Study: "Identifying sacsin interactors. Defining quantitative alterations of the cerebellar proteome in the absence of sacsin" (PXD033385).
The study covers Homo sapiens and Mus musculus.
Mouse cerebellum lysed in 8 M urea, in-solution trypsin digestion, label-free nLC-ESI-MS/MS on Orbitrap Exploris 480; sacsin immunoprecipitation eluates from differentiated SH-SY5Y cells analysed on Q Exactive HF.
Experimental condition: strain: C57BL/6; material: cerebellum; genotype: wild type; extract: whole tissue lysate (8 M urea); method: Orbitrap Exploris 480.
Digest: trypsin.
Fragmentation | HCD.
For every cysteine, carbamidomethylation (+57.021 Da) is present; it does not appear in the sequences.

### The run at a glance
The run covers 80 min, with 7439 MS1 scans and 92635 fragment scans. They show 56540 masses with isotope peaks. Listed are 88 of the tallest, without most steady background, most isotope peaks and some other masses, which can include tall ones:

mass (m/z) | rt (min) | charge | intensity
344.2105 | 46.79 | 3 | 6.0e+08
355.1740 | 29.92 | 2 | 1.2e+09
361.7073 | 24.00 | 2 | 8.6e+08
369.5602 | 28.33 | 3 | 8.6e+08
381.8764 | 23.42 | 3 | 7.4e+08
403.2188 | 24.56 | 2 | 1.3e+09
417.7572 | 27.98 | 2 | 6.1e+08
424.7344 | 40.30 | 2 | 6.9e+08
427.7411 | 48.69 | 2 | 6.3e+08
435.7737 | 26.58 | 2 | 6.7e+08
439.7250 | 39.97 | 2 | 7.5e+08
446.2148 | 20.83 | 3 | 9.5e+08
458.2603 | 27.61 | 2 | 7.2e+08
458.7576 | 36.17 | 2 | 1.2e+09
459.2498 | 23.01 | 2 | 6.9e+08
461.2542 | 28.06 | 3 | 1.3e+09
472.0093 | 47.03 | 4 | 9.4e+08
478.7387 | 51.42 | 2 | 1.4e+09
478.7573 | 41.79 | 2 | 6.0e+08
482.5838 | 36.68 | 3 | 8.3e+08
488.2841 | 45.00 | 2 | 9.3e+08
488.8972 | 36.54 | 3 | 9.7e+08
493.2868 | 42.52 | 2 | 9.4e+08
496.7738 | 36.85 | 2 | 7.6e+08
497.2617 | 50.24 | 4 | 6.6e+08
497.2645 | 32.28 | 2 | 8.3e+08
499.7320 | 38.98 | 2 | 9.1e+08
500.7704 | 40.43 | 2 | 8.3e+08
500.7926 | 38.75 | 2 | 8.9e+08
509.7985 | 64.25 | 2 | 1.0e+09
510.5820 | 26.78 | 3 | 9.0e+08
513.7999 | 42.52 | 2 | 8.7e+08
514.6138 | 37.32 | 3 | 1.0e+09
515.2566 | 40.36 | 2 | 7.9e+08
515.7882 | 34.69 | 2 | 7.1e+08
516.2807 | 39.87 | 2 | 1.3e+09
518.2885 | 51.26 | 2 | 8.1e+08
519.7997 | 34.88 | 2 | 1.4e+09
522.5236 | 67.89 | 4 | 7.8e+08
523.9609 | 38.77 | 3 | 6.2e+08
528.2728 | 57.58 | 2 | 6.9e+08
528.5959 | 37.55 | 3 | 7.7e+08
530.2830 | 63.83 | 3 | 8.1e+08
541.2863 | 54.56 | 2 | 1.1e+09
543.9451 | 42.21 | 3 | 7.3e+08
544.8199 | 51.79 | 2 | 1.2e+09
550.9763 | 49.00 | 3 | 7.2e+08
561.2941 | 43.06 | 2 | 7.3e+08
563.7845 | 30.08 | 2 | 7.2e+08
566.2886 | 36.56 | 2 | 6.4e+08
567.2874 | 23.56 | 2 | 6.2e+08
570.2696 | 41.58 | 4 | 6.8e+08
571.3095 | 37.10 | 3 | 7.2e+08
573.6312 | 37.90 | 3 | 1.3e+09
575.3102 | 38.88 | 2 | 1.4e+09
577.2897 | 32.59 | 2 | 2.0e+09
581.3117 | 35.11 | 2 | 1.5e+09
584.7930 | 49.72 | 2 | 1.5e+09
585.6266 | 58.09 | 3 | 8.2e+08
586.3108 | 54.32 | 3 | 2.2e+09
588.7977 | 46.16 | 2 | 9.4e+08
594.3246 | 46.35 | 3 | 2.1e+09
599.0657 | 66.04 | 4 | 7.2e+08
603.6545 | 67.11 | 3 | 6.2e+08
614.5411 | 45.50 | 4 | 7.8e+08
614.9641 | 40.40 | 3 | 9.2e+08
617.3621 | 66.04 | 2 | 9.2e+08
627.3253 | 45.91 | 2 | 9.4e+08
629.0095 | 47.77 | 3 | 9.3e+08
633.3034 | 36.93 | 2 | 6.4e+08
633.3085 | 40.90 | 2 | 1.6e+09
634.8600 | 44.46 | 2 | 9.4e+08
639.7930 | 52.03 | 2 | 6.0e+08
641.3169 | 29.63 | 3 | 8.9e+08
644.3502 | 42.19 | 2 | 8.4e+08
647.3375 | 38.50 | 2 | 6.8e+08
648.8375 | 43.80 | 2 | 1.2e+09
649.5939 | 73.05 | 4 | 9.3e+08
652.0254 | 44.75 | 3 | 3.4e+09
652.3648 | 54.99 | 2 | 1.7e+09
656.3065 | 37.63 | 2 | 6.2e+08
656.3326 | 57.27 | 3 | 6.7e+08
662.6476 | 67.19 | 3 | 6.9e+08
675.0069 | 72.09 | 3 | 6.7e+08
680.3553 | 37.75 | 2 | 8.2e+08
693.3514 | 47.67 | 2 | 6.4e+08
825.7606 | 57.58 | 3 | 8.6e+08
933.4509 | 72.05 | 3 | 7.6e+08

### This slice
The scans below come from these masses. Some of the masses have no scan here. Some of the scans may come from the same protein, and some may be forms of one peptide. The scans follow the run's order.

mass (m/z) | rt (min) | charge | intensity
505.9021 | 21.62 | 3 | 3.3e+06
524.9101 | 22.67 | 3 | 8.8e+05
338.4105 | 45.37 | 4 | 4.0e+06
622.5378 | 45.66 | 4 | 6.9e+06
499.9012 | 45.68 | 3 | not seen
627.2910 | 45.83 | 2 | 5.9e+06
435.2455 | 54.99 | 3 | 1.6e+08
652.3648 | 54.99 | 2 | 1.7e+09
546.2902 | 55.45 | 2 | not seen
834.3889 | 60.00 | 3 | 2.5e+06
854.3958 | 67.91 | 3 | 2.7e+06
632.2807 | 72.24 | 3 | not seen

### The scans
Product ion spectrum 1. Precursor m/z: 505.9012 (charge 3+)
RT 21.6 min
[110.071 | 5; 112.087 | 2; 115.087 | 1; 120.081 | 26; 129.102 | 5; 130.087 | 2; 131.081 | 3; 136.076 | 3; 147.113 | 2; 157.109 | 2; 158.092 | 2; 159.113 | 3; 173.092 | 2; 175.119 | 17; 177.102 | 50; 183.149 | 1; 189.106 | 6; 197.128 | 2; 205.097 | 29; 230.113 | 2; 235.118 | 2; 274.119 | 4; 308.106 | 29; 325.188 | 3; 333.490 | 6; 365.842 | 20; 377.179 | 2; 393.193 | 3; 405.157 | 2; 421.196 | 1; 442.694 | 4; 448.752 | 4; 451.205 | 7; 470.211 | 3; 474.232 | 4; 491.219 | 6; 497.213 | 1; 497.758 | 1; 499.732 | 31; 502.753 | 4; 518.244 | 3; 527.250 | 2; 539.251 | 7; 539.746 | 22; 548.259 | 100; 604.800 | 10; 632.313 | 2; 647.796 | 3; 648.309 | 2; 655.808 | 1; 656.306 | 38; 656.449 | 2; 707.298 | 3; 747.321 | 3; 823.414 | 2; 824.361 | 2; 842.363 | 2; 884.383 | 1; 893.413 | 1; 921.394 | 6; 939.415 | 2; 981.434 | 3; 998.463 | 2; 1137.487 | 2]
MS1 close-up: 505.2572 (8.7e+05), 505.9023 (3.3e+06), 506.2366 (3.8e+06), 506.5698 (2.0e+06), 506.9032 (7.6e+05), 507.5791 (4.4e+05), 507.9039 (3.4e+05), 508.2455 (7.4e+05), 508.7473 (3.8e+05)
Fragment matches: y1 175.119, y7^2+ 451.205, y8 998.463, y8^2+ 499.732, y9^2+ 548.259, y9^3+ 365.842, y10^2+ 604.800, b2 308.106, b4 518.244, y1-H2O 157.109, y1-NH3 158.092, y6-NH3 747.321, y7-NH3 884.383, y7-NH3^2+ 442.694, y8-NH3 981.434, y8-NH3^2+ 491.219, y9-H2O^2+ 539.251, y9-NH3^2+ 539.746, a3 393.193, PH internal 235.118, CL internal 274.119, immonium H 110.071, immonium R-NH3 112.087, immonium F 120.081
Sequences that fit:
- FCLPPHCSRGER (prob. 0.90)
Source protein: Creatine kinase B-type (Ckb, Q04447)

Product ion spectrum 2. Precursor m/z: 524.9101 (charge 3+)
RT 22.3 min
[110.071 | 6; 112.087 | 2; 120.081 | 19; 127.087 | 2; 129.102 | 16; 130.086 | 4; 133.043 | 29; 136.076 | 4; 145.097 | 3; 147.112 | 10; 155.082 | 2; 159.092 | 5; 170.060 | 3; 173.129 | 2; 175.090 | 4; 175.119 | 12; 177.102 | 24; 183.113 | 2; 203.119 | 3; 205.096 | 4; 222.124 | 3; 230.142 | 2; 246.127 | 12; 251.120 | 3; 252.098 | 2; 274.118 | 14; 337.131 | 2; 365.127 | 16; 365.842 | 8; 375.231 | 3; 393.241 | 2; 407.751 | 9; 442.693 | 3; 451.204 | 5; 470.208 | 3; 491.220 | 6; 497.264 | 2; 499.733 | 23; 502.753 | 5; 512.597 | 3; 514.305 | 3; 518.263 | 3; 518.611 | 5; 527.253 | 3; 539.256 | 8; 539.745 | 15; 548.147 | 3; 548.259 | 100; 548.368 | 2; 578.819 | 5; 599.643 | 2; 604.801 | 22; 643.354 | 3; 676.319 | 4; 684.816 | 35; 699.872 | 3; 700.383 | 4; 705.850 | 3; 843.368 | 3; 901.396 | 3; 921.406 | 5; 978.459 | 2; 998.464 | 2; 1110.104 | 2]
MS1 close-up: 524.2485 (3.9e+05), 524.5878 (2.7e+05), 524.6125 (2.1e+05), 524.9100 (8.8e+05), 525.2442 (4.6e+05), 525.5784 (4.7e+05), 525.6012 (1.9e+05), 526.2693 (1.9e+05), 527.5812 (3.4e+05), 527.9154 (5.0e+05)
Against scan 1, the neutral mass is about 57.03 Da heavier. Recurring here: that scan's y1, y7^2+, y8, y8^2+, y9^2+ and y10^2+. Shifted by that mass: scan 1's b2 to 365.127 (b3 here).
Fragment matches: y1 175.119, y7 901.396, y7^2+ 451.204, y8 998.464, y8^2+ 499.733, y9^2+ 548.259, y10^2+ 604.801, y11^2+ 684.816, b2 205.096, b3 365.127, y7-NH3^2+ 442.693, y8-NH3^2+ 491.220, y9-H2O^2+ 539.256, y9-NH3^2+ 539.745, a2 177.102, a3 337.131, immonium H 110.071, immonium R-NH3 112.087, immonium F 120.081, immonium C(cam) 133.043
Sequences that fit:
- GFCLPPHCSRGER (prob. 0.99)
Source protein: Creatine kinase B-type (Ckb, Q04447)

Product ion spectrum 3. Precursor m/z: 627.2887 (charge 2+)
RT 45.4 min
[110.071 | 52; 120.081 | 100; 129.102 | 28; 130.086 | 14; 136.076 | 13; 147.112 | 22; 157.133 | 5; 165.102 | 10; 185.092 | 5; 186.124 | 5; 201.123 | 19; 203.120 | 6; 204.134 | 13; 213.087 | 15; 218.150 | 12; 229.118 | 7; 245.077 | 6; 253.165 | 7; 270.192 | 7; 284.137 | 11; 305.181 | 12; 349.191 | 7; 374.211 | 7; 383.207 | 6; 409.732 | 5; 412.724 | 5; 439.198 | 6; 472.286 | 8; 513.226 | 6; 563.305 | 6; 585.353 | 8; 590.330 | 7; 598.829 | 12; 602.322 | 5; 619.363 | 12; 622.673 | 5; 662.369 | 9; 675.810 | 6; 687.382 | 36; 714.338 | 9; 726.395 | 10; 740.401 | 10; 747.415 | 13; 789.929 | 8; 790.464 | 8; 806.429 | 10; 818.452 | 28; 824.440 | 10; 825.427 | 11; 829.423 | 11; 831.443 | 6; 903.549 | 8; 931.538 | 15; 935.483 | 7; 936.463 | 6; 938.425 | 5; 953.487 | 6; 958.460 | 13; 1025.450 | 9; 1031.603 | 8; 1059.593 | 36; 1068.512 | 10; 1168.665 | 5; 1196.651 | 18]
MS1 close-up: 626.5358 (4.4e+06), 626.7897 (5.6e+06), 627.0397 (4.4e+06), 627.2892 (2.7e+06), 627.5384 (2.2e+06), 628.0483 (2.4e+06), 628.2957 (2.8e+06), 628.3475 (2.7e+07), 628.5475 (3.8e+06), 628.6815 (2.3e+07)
Fragment matches: y1 147.112, y2 218.150, y3 349.191, y6 714.338, y8 938.425, y9 1025.450, y9^2+ 513.226, b2 229.118, y1-H2O 129.102, y1-NH3 130.086, a2 201.123, immonium H 110.071
Sequences that fit:
- DLSSHNNHMAK (prob. 0.85)
- anything else (prob. 0.15)
Source protein: Creatine kinase B-type (Ckb, Q04447)

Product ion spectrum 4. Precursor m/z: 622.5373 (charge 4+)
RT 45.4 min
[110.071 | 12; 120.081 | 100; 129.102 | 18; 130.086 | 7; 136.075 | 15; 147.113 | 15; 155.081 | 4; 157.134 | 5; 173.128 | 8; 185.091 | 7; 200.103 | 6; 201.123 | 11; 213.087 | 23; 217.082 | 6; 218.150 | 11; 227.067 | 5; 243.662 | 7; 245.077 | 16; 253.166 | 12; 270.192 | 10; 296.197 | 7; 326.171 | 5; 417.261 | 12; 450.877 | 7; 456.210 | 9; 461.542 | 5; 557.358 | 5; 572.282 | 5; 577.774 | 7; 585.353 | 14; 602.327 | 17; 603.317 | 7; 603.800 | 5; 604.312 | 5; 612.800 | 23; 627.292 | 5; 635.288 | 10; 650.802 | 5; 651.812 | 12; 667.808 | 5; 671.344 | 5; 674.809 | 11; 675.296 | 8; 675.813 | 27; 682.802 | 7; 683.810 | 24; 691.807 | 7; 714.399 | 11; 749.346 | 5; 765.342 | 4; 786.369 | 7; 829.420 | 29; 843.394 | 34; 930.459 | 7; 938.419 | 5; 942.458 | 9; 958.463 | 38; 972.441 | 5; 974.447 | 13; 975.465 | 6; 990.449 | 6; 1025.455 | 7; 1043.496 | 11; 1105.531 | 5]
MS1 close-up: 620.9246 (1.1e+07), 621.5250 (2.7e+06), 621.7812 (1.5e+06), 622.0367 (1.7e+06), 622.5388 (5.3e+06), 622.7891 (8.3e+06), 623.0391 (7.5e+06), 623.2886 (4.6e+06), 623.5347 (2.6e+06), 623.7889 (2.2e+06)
Fragment matches: y1 147.113, y2 218.150, y10^2+ 577.774, y11^2+ 635.288, y12^2+ 691.807, y12^3+ 461.542, y13^2+ 765.342, b2 270.192, b3 417.261, b5 585.353, b6 714.399, b7 829.420, b8 958.463, b9 1105.531, y1-H2O 129.102, y1-NH3 130.086, y2-NH3 201.123, y12-H2O^2+ 682.802, b2-NH3 253.166, a5 557.358, ED-CO internal 217.082, ED-H2O internal 227.067, ED internal 245.077, immonium H 110.071, immonium F 120.081
Sequences that fit:
- LRFPAEDEFP[Oxidation]DLSSHNNHM[Oxidation]AK (prob. 0.50)
- LRFPAEDEFP[Oxidation]DLSSH[Oxidation]NNHMAK (prob. 0.15)
- LRFPAEDEFP[Oxidation]DLSSHNNH[Oxidation]MAK (prob. 0.15)
- anything else (prob. 0.20)
Source protein: Creatine kinase B-type (Ckb, Q04447)

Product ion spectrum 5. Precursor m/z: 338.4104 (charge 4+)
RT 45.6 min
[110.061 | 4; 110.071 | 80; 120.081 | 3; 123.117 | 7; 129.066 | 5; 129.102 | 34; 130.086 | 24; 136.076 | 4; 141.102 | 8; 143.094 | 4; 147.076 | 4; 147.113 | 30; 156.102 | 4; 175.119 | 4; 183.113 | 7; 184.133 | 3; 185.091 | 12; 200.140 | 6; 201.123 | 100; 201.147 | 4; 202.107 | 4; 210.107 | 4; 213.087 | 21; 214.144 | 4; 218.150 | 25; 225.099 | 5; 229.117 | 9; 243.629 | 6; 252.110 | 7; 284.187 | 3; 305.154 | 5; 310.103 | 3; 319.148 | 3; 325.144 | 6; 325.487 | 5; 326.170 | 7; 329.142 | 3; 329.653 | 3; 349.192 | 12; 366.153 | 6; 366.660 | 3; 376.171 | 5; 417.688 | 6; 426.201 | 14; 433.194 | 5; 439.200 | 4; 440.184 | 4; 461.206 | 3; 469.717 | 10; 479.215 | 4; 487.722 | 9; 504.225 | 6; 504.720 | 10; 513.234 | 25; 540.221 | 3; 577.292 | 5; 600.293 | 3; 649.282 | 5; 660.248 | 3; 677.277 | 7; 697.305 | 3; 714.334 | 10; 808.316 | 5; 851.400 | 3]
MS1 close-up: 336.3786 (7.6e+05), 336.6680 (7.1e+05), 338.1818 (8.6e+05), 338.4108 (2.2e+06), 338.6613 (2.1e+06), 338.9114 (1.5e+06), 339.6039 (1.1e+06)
Against scan 3, this peptide measures about 97.05 Da heavier. Shared peaks include that scan's y1, y2, y3, y6 and y9^2+. Shifted by that mass: scan 3's b2 to 326.170 (b3 here).
Fragment matches: y1 147.113, y2 218.150, y3 349.192, y4^2+ 243.629, y5 600.293, y6 714.334, y7 851.400, y7^2+ 426.201, y8^2+ 469.717, y9^2+ 513.234, b2 213.087, b3 326.170, b6^2+ 319.148, b7^2+ 376.171, b8^2+ 433.194, y1-H2O 129.102, y1-NH3 130.086, y2-H2O 200.140, y2-NH3 201.123, y6-NH3 697.305, y7-NH3^2+ 417.688, y8-NH3^2+ 461.206, y9-H2O^2+ 504.225, y9-NH3^2+ 504.720, a2 185.091, SH internal 225.099, DL internal 229.117, HN internal 252.110, HNN internal 366.153, immonium H 110.071
Sequences that fit:
- PDLSSHNNHMAK (prob. 0.99)
Source protein: Creatine kinase B-type (Ckb, Q04447)

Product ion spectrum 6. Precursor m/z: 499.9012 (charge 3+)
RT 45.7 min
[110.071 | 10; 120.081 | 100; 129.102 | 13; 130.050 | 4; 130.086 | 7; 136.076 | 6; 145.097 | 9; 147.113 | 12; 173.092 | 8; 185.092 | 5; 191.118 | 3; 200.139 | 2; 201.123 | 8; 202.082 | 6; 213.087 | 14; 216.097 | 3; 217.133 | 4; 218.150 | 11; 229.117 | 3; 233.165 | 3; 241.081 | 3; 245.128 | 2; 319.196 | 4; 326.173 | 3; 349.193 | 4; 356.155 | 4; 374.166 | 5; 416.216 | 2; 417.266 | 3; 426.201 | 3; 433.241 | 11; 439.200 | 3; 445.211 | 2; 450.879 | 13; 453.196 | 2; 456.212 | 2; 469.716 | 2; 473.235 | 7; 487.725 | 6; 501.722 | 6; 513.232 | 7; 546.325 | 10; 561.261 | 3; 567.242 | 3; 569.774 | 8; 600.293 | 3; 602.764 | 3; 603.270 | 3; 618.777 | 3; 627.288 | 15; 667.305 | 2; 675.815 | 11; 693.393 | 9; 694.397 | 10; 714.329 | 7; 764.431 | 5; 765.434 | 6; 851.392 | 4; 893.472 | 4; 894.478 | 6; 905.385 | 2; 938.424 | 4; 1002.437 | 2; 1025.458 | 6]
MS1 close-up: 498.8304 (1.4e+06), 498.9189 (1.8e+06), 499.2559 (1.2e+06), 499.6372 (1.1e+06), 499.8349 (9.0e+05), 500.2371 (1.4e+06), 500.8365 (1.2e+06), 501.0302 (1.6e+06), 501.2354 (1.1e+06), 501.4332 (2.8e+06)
Against scan 5, the neutral mass is about 147.07 Da heavier. Shared peaks include that scan's y2, y3, y5, y6, y7, y7^2+, y8^2+ and y9^2+. Shifted by that mass: that scan's b3 to 473.235 (b4 here).
Fragment matches: y1 147.113, y2 218.150, y3 349.193, y5 600.293, y6 714.329, y7 851.392, y7^2+ 426.201, y8 938.424, y8^2+ 469.716, y9 1025.458, y9^2+ 513.232, y10^2+ 569.774, y11^2+ 627.288, y12^2+ 675.815, y12^3+ 450.879, b2 245.128, b4 473.235, y1-H2O 129.102, y1-NH3 130.086, y2-H2O 200.139, y2-NH3 201.123, y10-NH3^2+ 561.261, y11-NH3^2+ 618.777, y12-NH3^2+ 667.305, a2 217.133, PD-CO internal 185.092, PD internal 213.087, DL internal 229.117, PDL internal 326.173, immonium H 110.071, immonium F 120.081
Sequences that fit:
- FPDLSSHNNHMAK (prob. 0.99)
Source protein: Creatine kinase B-type (Ckb, Q04447)

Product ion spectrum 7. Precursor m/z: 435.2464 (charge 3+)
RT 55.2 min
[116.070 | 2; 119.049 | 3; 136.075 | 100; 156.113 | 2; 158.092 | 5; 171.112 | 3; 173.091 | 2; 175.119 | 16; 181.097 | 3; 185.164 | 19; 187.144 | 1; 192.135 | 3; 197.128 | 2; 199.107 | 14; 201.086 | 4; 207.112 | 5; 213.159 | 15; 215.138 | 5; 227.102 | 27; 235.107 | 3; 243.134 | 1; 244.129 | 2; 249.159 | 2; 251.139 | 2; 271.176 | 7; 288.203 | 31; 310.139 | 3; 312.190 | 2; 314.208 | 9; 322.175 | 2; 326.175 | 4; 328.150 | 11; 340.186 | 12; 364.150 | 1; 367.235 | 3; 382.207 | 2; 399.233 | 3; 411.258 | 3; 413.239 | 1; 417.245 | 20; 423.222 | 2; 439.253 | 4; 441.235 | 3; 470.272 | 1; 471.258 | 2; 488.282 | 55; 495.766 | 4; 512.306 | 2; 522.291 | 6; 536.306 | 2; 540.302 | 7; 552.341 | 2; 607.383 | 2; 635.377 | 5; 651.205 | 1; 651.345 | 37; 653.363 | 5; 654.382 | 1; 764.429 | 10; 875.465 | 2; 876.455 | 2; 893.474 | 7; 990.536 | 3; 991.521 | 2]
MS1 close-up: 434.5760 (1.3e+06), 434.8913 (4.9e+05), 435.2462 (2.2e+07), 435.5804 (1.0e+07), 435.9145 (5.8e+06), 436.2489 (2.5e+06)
Fragment matches: y1 175.119, y2 288.203, y3 417.245, y4 488.282, y5 651.345, y5^2+ 326.175, y6 764.429, y7 893.474, y8^2+ 495.766, b2 213.159, b3 314.208, b4 411.258, b5 540.302, y1-NH3 158.092, y2-NH3 271.176, y3-H2O 399.233, y4-H2O 470.272, y4-NH3 471.258, y7-H2O 875.465, b5-H2O 522.291, b6-H2O 635.377, a2 185.164, a5 512.306, TP-CO internal 171.112, AE-CO internal 173.091, TP-H2O internal 181.097, LT-CO internal 187.144, LT-H2O internal 197.128, TP internal 199.107, AE internal 201.086, YA-CO internal 207.112, LT internal 215.138, PE internal 227.102, YA internal 235.107, EL internal 243.134, TPE-H2O internal 310.139, LTP internal 312.190, PEL-H2O internal 322.175, TPE internal 328.150, PEL internal 340.186, YAE internal 364.150, LTPE internal 441.235, immonium Y 136.075
Sequences that fit:
- VLTPELYAELR (prob. 0.99)
Source protein: Creatine kinase B-type (Ckb, Q04447)

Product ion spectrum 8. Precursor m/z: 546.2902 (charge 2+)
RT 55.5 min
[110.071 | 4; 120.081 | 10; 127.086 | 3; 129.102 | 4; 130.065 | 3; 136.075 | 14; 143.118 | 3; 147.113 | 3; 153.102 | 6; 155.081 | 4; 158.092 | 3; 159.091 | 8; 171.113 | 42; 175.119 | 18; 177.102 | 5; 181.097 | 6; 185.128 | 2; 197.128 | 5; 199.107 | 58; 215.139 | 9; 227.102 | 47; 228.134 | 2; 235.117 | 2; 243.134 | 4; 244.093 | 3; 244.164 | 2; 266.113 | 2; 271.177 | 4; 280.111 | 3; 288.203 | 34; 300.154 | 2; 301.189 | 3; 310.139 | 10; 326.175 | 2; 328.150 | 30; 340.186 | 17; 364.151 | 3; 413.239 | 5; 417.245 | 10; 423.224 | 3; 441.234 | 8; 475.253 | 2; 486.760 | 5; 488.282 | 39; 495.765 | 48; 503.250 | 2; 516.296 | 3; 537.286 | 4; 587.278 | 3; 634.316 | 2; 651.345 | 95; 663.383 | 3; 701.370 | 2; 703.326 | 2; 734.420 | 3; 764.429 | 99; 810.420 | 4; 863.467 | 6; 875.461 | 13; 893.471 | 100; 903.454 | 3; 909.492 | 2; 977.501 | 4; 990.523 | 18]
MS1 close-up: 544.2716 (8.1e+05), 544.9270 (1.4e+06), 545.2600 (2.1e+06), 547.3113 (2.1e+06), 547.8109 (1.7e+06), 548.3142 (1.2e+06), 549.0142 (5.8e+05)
Compared with scan 7, this peptide measures about 212.15 Da lighter. Shared peaks include scan 7's y2, y3, y4, y5, y5^2+, y6, y7 and y8^2+. Moved by the same mass: scan 7's b4 to 199.107 (b2 here), b5 to 328.150 (b3 here).
Fragment matches: y1 175.119, y2 288.203, y3 417.245, y4 488.282, y5 651.345, y5^2+ 326.175, y6 764.429, y7 893.471, y8 990.523, y8^2+ 495.765, b2 199.107, b3 328.150, b4 441.234, y1-NH3 158.092, y2-NH3 271.177, y5-NH3 634.316, y7-H2O 875.461, y8-H2O^2+ 486.760, b2-H2O 181.097, b3-H2O 310.139, b4-H2O 423.224, a2 171.113, a3 300.154, a4 413.239, prec-H2O^2+ 537.286, EL-CO internal 215.139, PE internal 227.102, EL internal 243.134, PEL internal 340.186, YAE internal 364.151, PELY internal 503.250, PELYAE internal 703.326, immonium Y 136.075
Sequences that fit:
- TPELYAELR (prob. 0.99)
Source protein: Creatine kinase B-type (Ckb, Q04447)

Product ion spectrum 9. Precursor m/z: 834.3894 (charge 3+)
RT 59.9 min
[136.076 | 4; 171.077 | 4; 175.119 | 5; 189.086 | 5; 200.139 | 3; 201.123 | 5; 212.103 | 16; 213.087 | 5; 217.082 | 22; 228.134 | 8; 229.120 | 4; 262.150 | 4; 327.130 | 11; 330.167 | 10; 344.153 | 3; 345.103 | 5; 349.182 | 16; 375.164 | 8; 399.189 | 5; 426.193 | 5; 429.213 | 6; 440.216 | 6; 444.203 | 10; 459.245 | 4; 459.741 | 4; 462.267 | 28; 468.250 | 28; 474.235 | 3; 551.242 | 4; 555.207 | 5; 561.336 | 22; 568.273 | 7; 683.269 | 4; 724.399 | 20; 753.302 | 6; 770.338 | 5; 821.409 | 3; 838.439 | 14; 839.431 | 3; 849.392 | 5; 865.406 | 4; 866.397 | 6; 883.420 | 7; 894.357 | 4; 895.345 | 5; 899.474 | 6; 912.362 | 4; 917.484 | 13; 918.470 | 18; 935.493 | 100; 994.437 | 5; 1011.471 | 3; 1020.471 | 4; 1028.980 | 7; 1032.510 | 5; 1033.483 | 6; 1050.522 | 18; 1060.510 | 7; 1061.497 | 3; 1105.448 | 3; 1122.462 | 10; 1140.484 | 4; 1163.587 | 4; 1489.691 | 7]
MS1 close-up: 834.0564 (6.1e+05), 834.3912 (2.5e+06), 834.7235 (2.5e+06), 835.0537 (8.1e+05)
Fragment matches: y1 175.119, y2 262.150, y3 349.182, y4 462.267, y5 561.336, y6 724.399, y7 838.439, y8 935.493, y8^2+ 468.250, y9 1050.522, b2 217.082, b3 330.167, b4 444.203, b7 770.338, b8 883.420, b9 994.437, y7-NH3 821.409, y8-H2O 917.484, y8-NH3 918.470, y8-H2O^2+ 459.245, y8-NH3^2+ 459.741, y9-H2O 1032.510, y9-NH3 1033.483, y14-H2O 1489.691, y19-H2O^2+ 1020.471, b4-H2O 426.193, b7-NH3 753.302, b8-H2O 865.406, a2 189.086, LN-CO internal 200.139, LS internal 201.123, NP internal 212.103, PD internal 213.087, LN internal 228.134, DL internal 229.120, NPD internal 327.130, GGDD internal 345.103, PNY internal 375.164, DLNP internal 440.216, PNYV internal 474.235, PDNLQ[Ammonia-loss] internal 551.242, immonium Y 136.076
Sequences that fit:
- TDLNPDNLQ[Ammonia-loss]GGDDLDPNYVLSSR (prob. 0.35)
- anything else (prob. 0.65)
Source protein: Creatine kinase B-type (Ckb, Q04447), if the peptide is right

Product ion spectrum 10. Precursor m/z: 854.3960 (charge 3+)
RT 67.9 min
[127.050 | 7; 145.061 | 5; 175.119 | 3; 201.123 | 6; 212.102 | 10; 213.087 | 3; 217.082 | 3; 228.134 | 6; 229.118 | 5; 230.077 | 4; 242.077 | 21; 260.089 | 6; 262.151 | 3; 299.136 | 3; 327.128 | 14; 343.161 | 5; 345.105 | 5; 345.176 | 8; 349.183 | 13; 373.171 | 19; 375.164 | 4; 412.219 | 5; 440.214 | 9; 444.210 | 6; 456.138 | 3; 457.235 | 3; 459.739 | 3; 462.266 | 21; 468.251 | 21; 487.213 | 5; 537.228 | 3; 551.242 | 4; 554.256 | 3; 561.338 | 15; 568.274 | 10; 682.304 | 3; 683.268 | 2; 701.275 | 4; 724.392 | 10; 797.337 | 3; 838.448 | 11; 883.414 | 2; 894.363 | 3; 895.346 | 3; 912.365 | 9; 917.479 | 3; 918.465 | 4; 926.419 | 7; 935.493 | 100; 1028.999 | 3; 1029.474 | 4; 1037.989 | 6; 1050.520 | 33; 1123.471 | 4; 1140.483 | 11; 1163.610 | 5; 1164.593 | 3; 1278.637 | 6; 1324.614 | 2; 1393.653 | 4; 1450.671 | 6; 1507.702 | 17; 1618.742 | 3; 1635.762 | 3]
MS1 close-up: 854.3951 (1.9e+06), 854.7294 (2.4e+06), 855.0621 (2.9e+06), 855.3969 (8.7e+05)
Fragment matches: y1 175.119, y2 262.151, y3 349.183, y4 462.266, y5 561.338, y6 724.392, y7 838.448, y8 935.493, y8^2+ 468.251, y9 1050.520, y10 1163.610, y11 1278.637, y12 1393.653, y13 1450.671, y14 1507.702, y15 1635.762, y19^2+ 1037.989, b1 145.061, b2 260.089, b3 373.171, b4 487.213, b8 926.419, y8-H2O 917.479, y8-NH3 918.465, y8-NH3^2+ 459.739, y15-NH3 1618.742, y19-NH3^2+ 1029.474, b2-H2O 242.077, a3 345.176, LS internal 201.123, NP internal 212.102, PD internal 213.087, LN internal 228.134, DL internal 229.118, DN internal 230.077, NPD internal 327.128, DLN internal 343.161, GGDD internal 345.105, PNY internal 375.164, DLNP internal 440.214, PDNLQ internal 568.274
Sequences that fit:
- [Carbamyl]-TDLNPDNLQGGDDLDPNYVLSSR (prob. 0.90)
Source protein: Creatine kinase B-type (Ckb, Q04447)

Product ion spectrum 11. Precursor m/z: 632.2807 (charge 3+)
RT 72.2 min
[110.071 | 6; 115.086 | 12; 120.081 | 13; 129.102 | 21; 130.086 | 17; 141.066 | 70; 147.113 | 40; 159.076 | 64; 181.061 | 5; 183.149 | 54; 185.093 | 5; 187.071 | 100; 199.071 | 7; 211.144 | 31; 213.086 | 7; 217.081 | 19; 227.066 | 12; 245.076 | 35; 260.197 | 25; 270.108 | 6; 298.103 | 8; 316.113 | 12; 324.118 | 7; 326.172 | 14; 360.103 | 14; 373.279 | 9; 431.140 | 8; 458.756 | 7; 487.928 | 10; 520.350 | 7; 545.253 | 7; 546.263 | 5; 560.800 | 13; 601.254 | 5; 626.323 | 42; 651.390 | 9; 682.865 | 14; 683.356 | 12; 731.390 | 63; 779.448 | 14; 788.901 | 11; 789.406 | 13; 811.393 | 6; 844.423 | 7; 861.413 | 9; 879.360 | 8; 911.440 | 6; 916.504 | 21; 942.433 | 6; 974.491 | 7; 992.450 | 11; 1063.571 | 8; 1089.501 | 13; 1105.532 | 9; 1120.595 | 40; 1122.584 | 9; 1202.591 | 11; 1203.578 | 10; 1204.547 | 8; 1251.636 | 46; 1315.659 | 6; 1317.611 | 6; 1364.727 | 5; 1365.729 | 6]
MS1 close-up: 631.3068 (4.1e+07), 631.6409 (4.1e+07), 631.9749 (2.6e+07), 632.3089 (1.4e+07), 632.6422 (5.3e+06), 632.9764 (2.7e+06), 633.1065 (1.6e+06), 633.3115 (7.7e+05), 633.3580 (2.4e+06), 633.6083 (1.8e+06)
Fragment matches: no ion series assigned
Sequences that fit: no confident match
Part of the spectrum fits: ADEDPIMGFHQMFLLK, 3+, precursor 631.31. Ions: y1 147.113, b2 187.071, y2 260.197, b3 316.113, y3 373.279, b4 431.140, y4 520.350, y5 651.390, y6 779.448, y7 916.504, y8 1063.571, y9 1120.595, y10 1251.636, y11 1364.727

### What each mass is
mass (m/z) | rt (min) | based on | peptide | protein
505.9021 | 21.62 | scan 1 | FCLPPHCSRGER | Ckb
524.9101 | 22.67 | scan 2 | GFCLPPHCSRGER | Ckb
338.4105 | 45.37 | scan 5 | PDLSSHNNHMAK | Ckb
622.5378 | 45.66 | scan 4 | LRFPAEDEFP[Oxidation]DLSSHNNHM[Oxidation]AK (site uncertain) | Ckb
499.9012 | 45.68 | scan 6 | FPDLSSHNNHMAK | Ckb
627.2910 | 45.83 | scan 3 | DLSSHNNHMAK | Ckb
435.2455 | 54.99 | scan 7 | VLTPELYAELR | Ckb
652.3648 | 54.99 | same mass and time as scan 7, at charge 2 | VLTPELYAELR | Ckb
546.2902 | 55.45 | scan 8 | TPELYAELR | Ckb
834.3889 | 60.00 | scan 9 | TDLNPDNLQ[Ammonia-loss]GGDDLDPNYVLSSR (only a guess) | Ckb, if the peptide is right
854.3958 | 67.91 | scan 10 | [Carbamyl]-TDLNPDNLQGGDDLDPNYVLSSR | Ckb
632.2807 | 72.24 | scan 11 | unassigned | -

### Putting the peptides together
- Scans 1, 2, 3, 4, 5, 6, 7, 8 and 10: 9 peptides of Creatine kinase B-type (Ckb, Q04447). These scans cover residues 12-43, 108-130 and 139-151 of its 381 residues. Scan 9 may belong here too.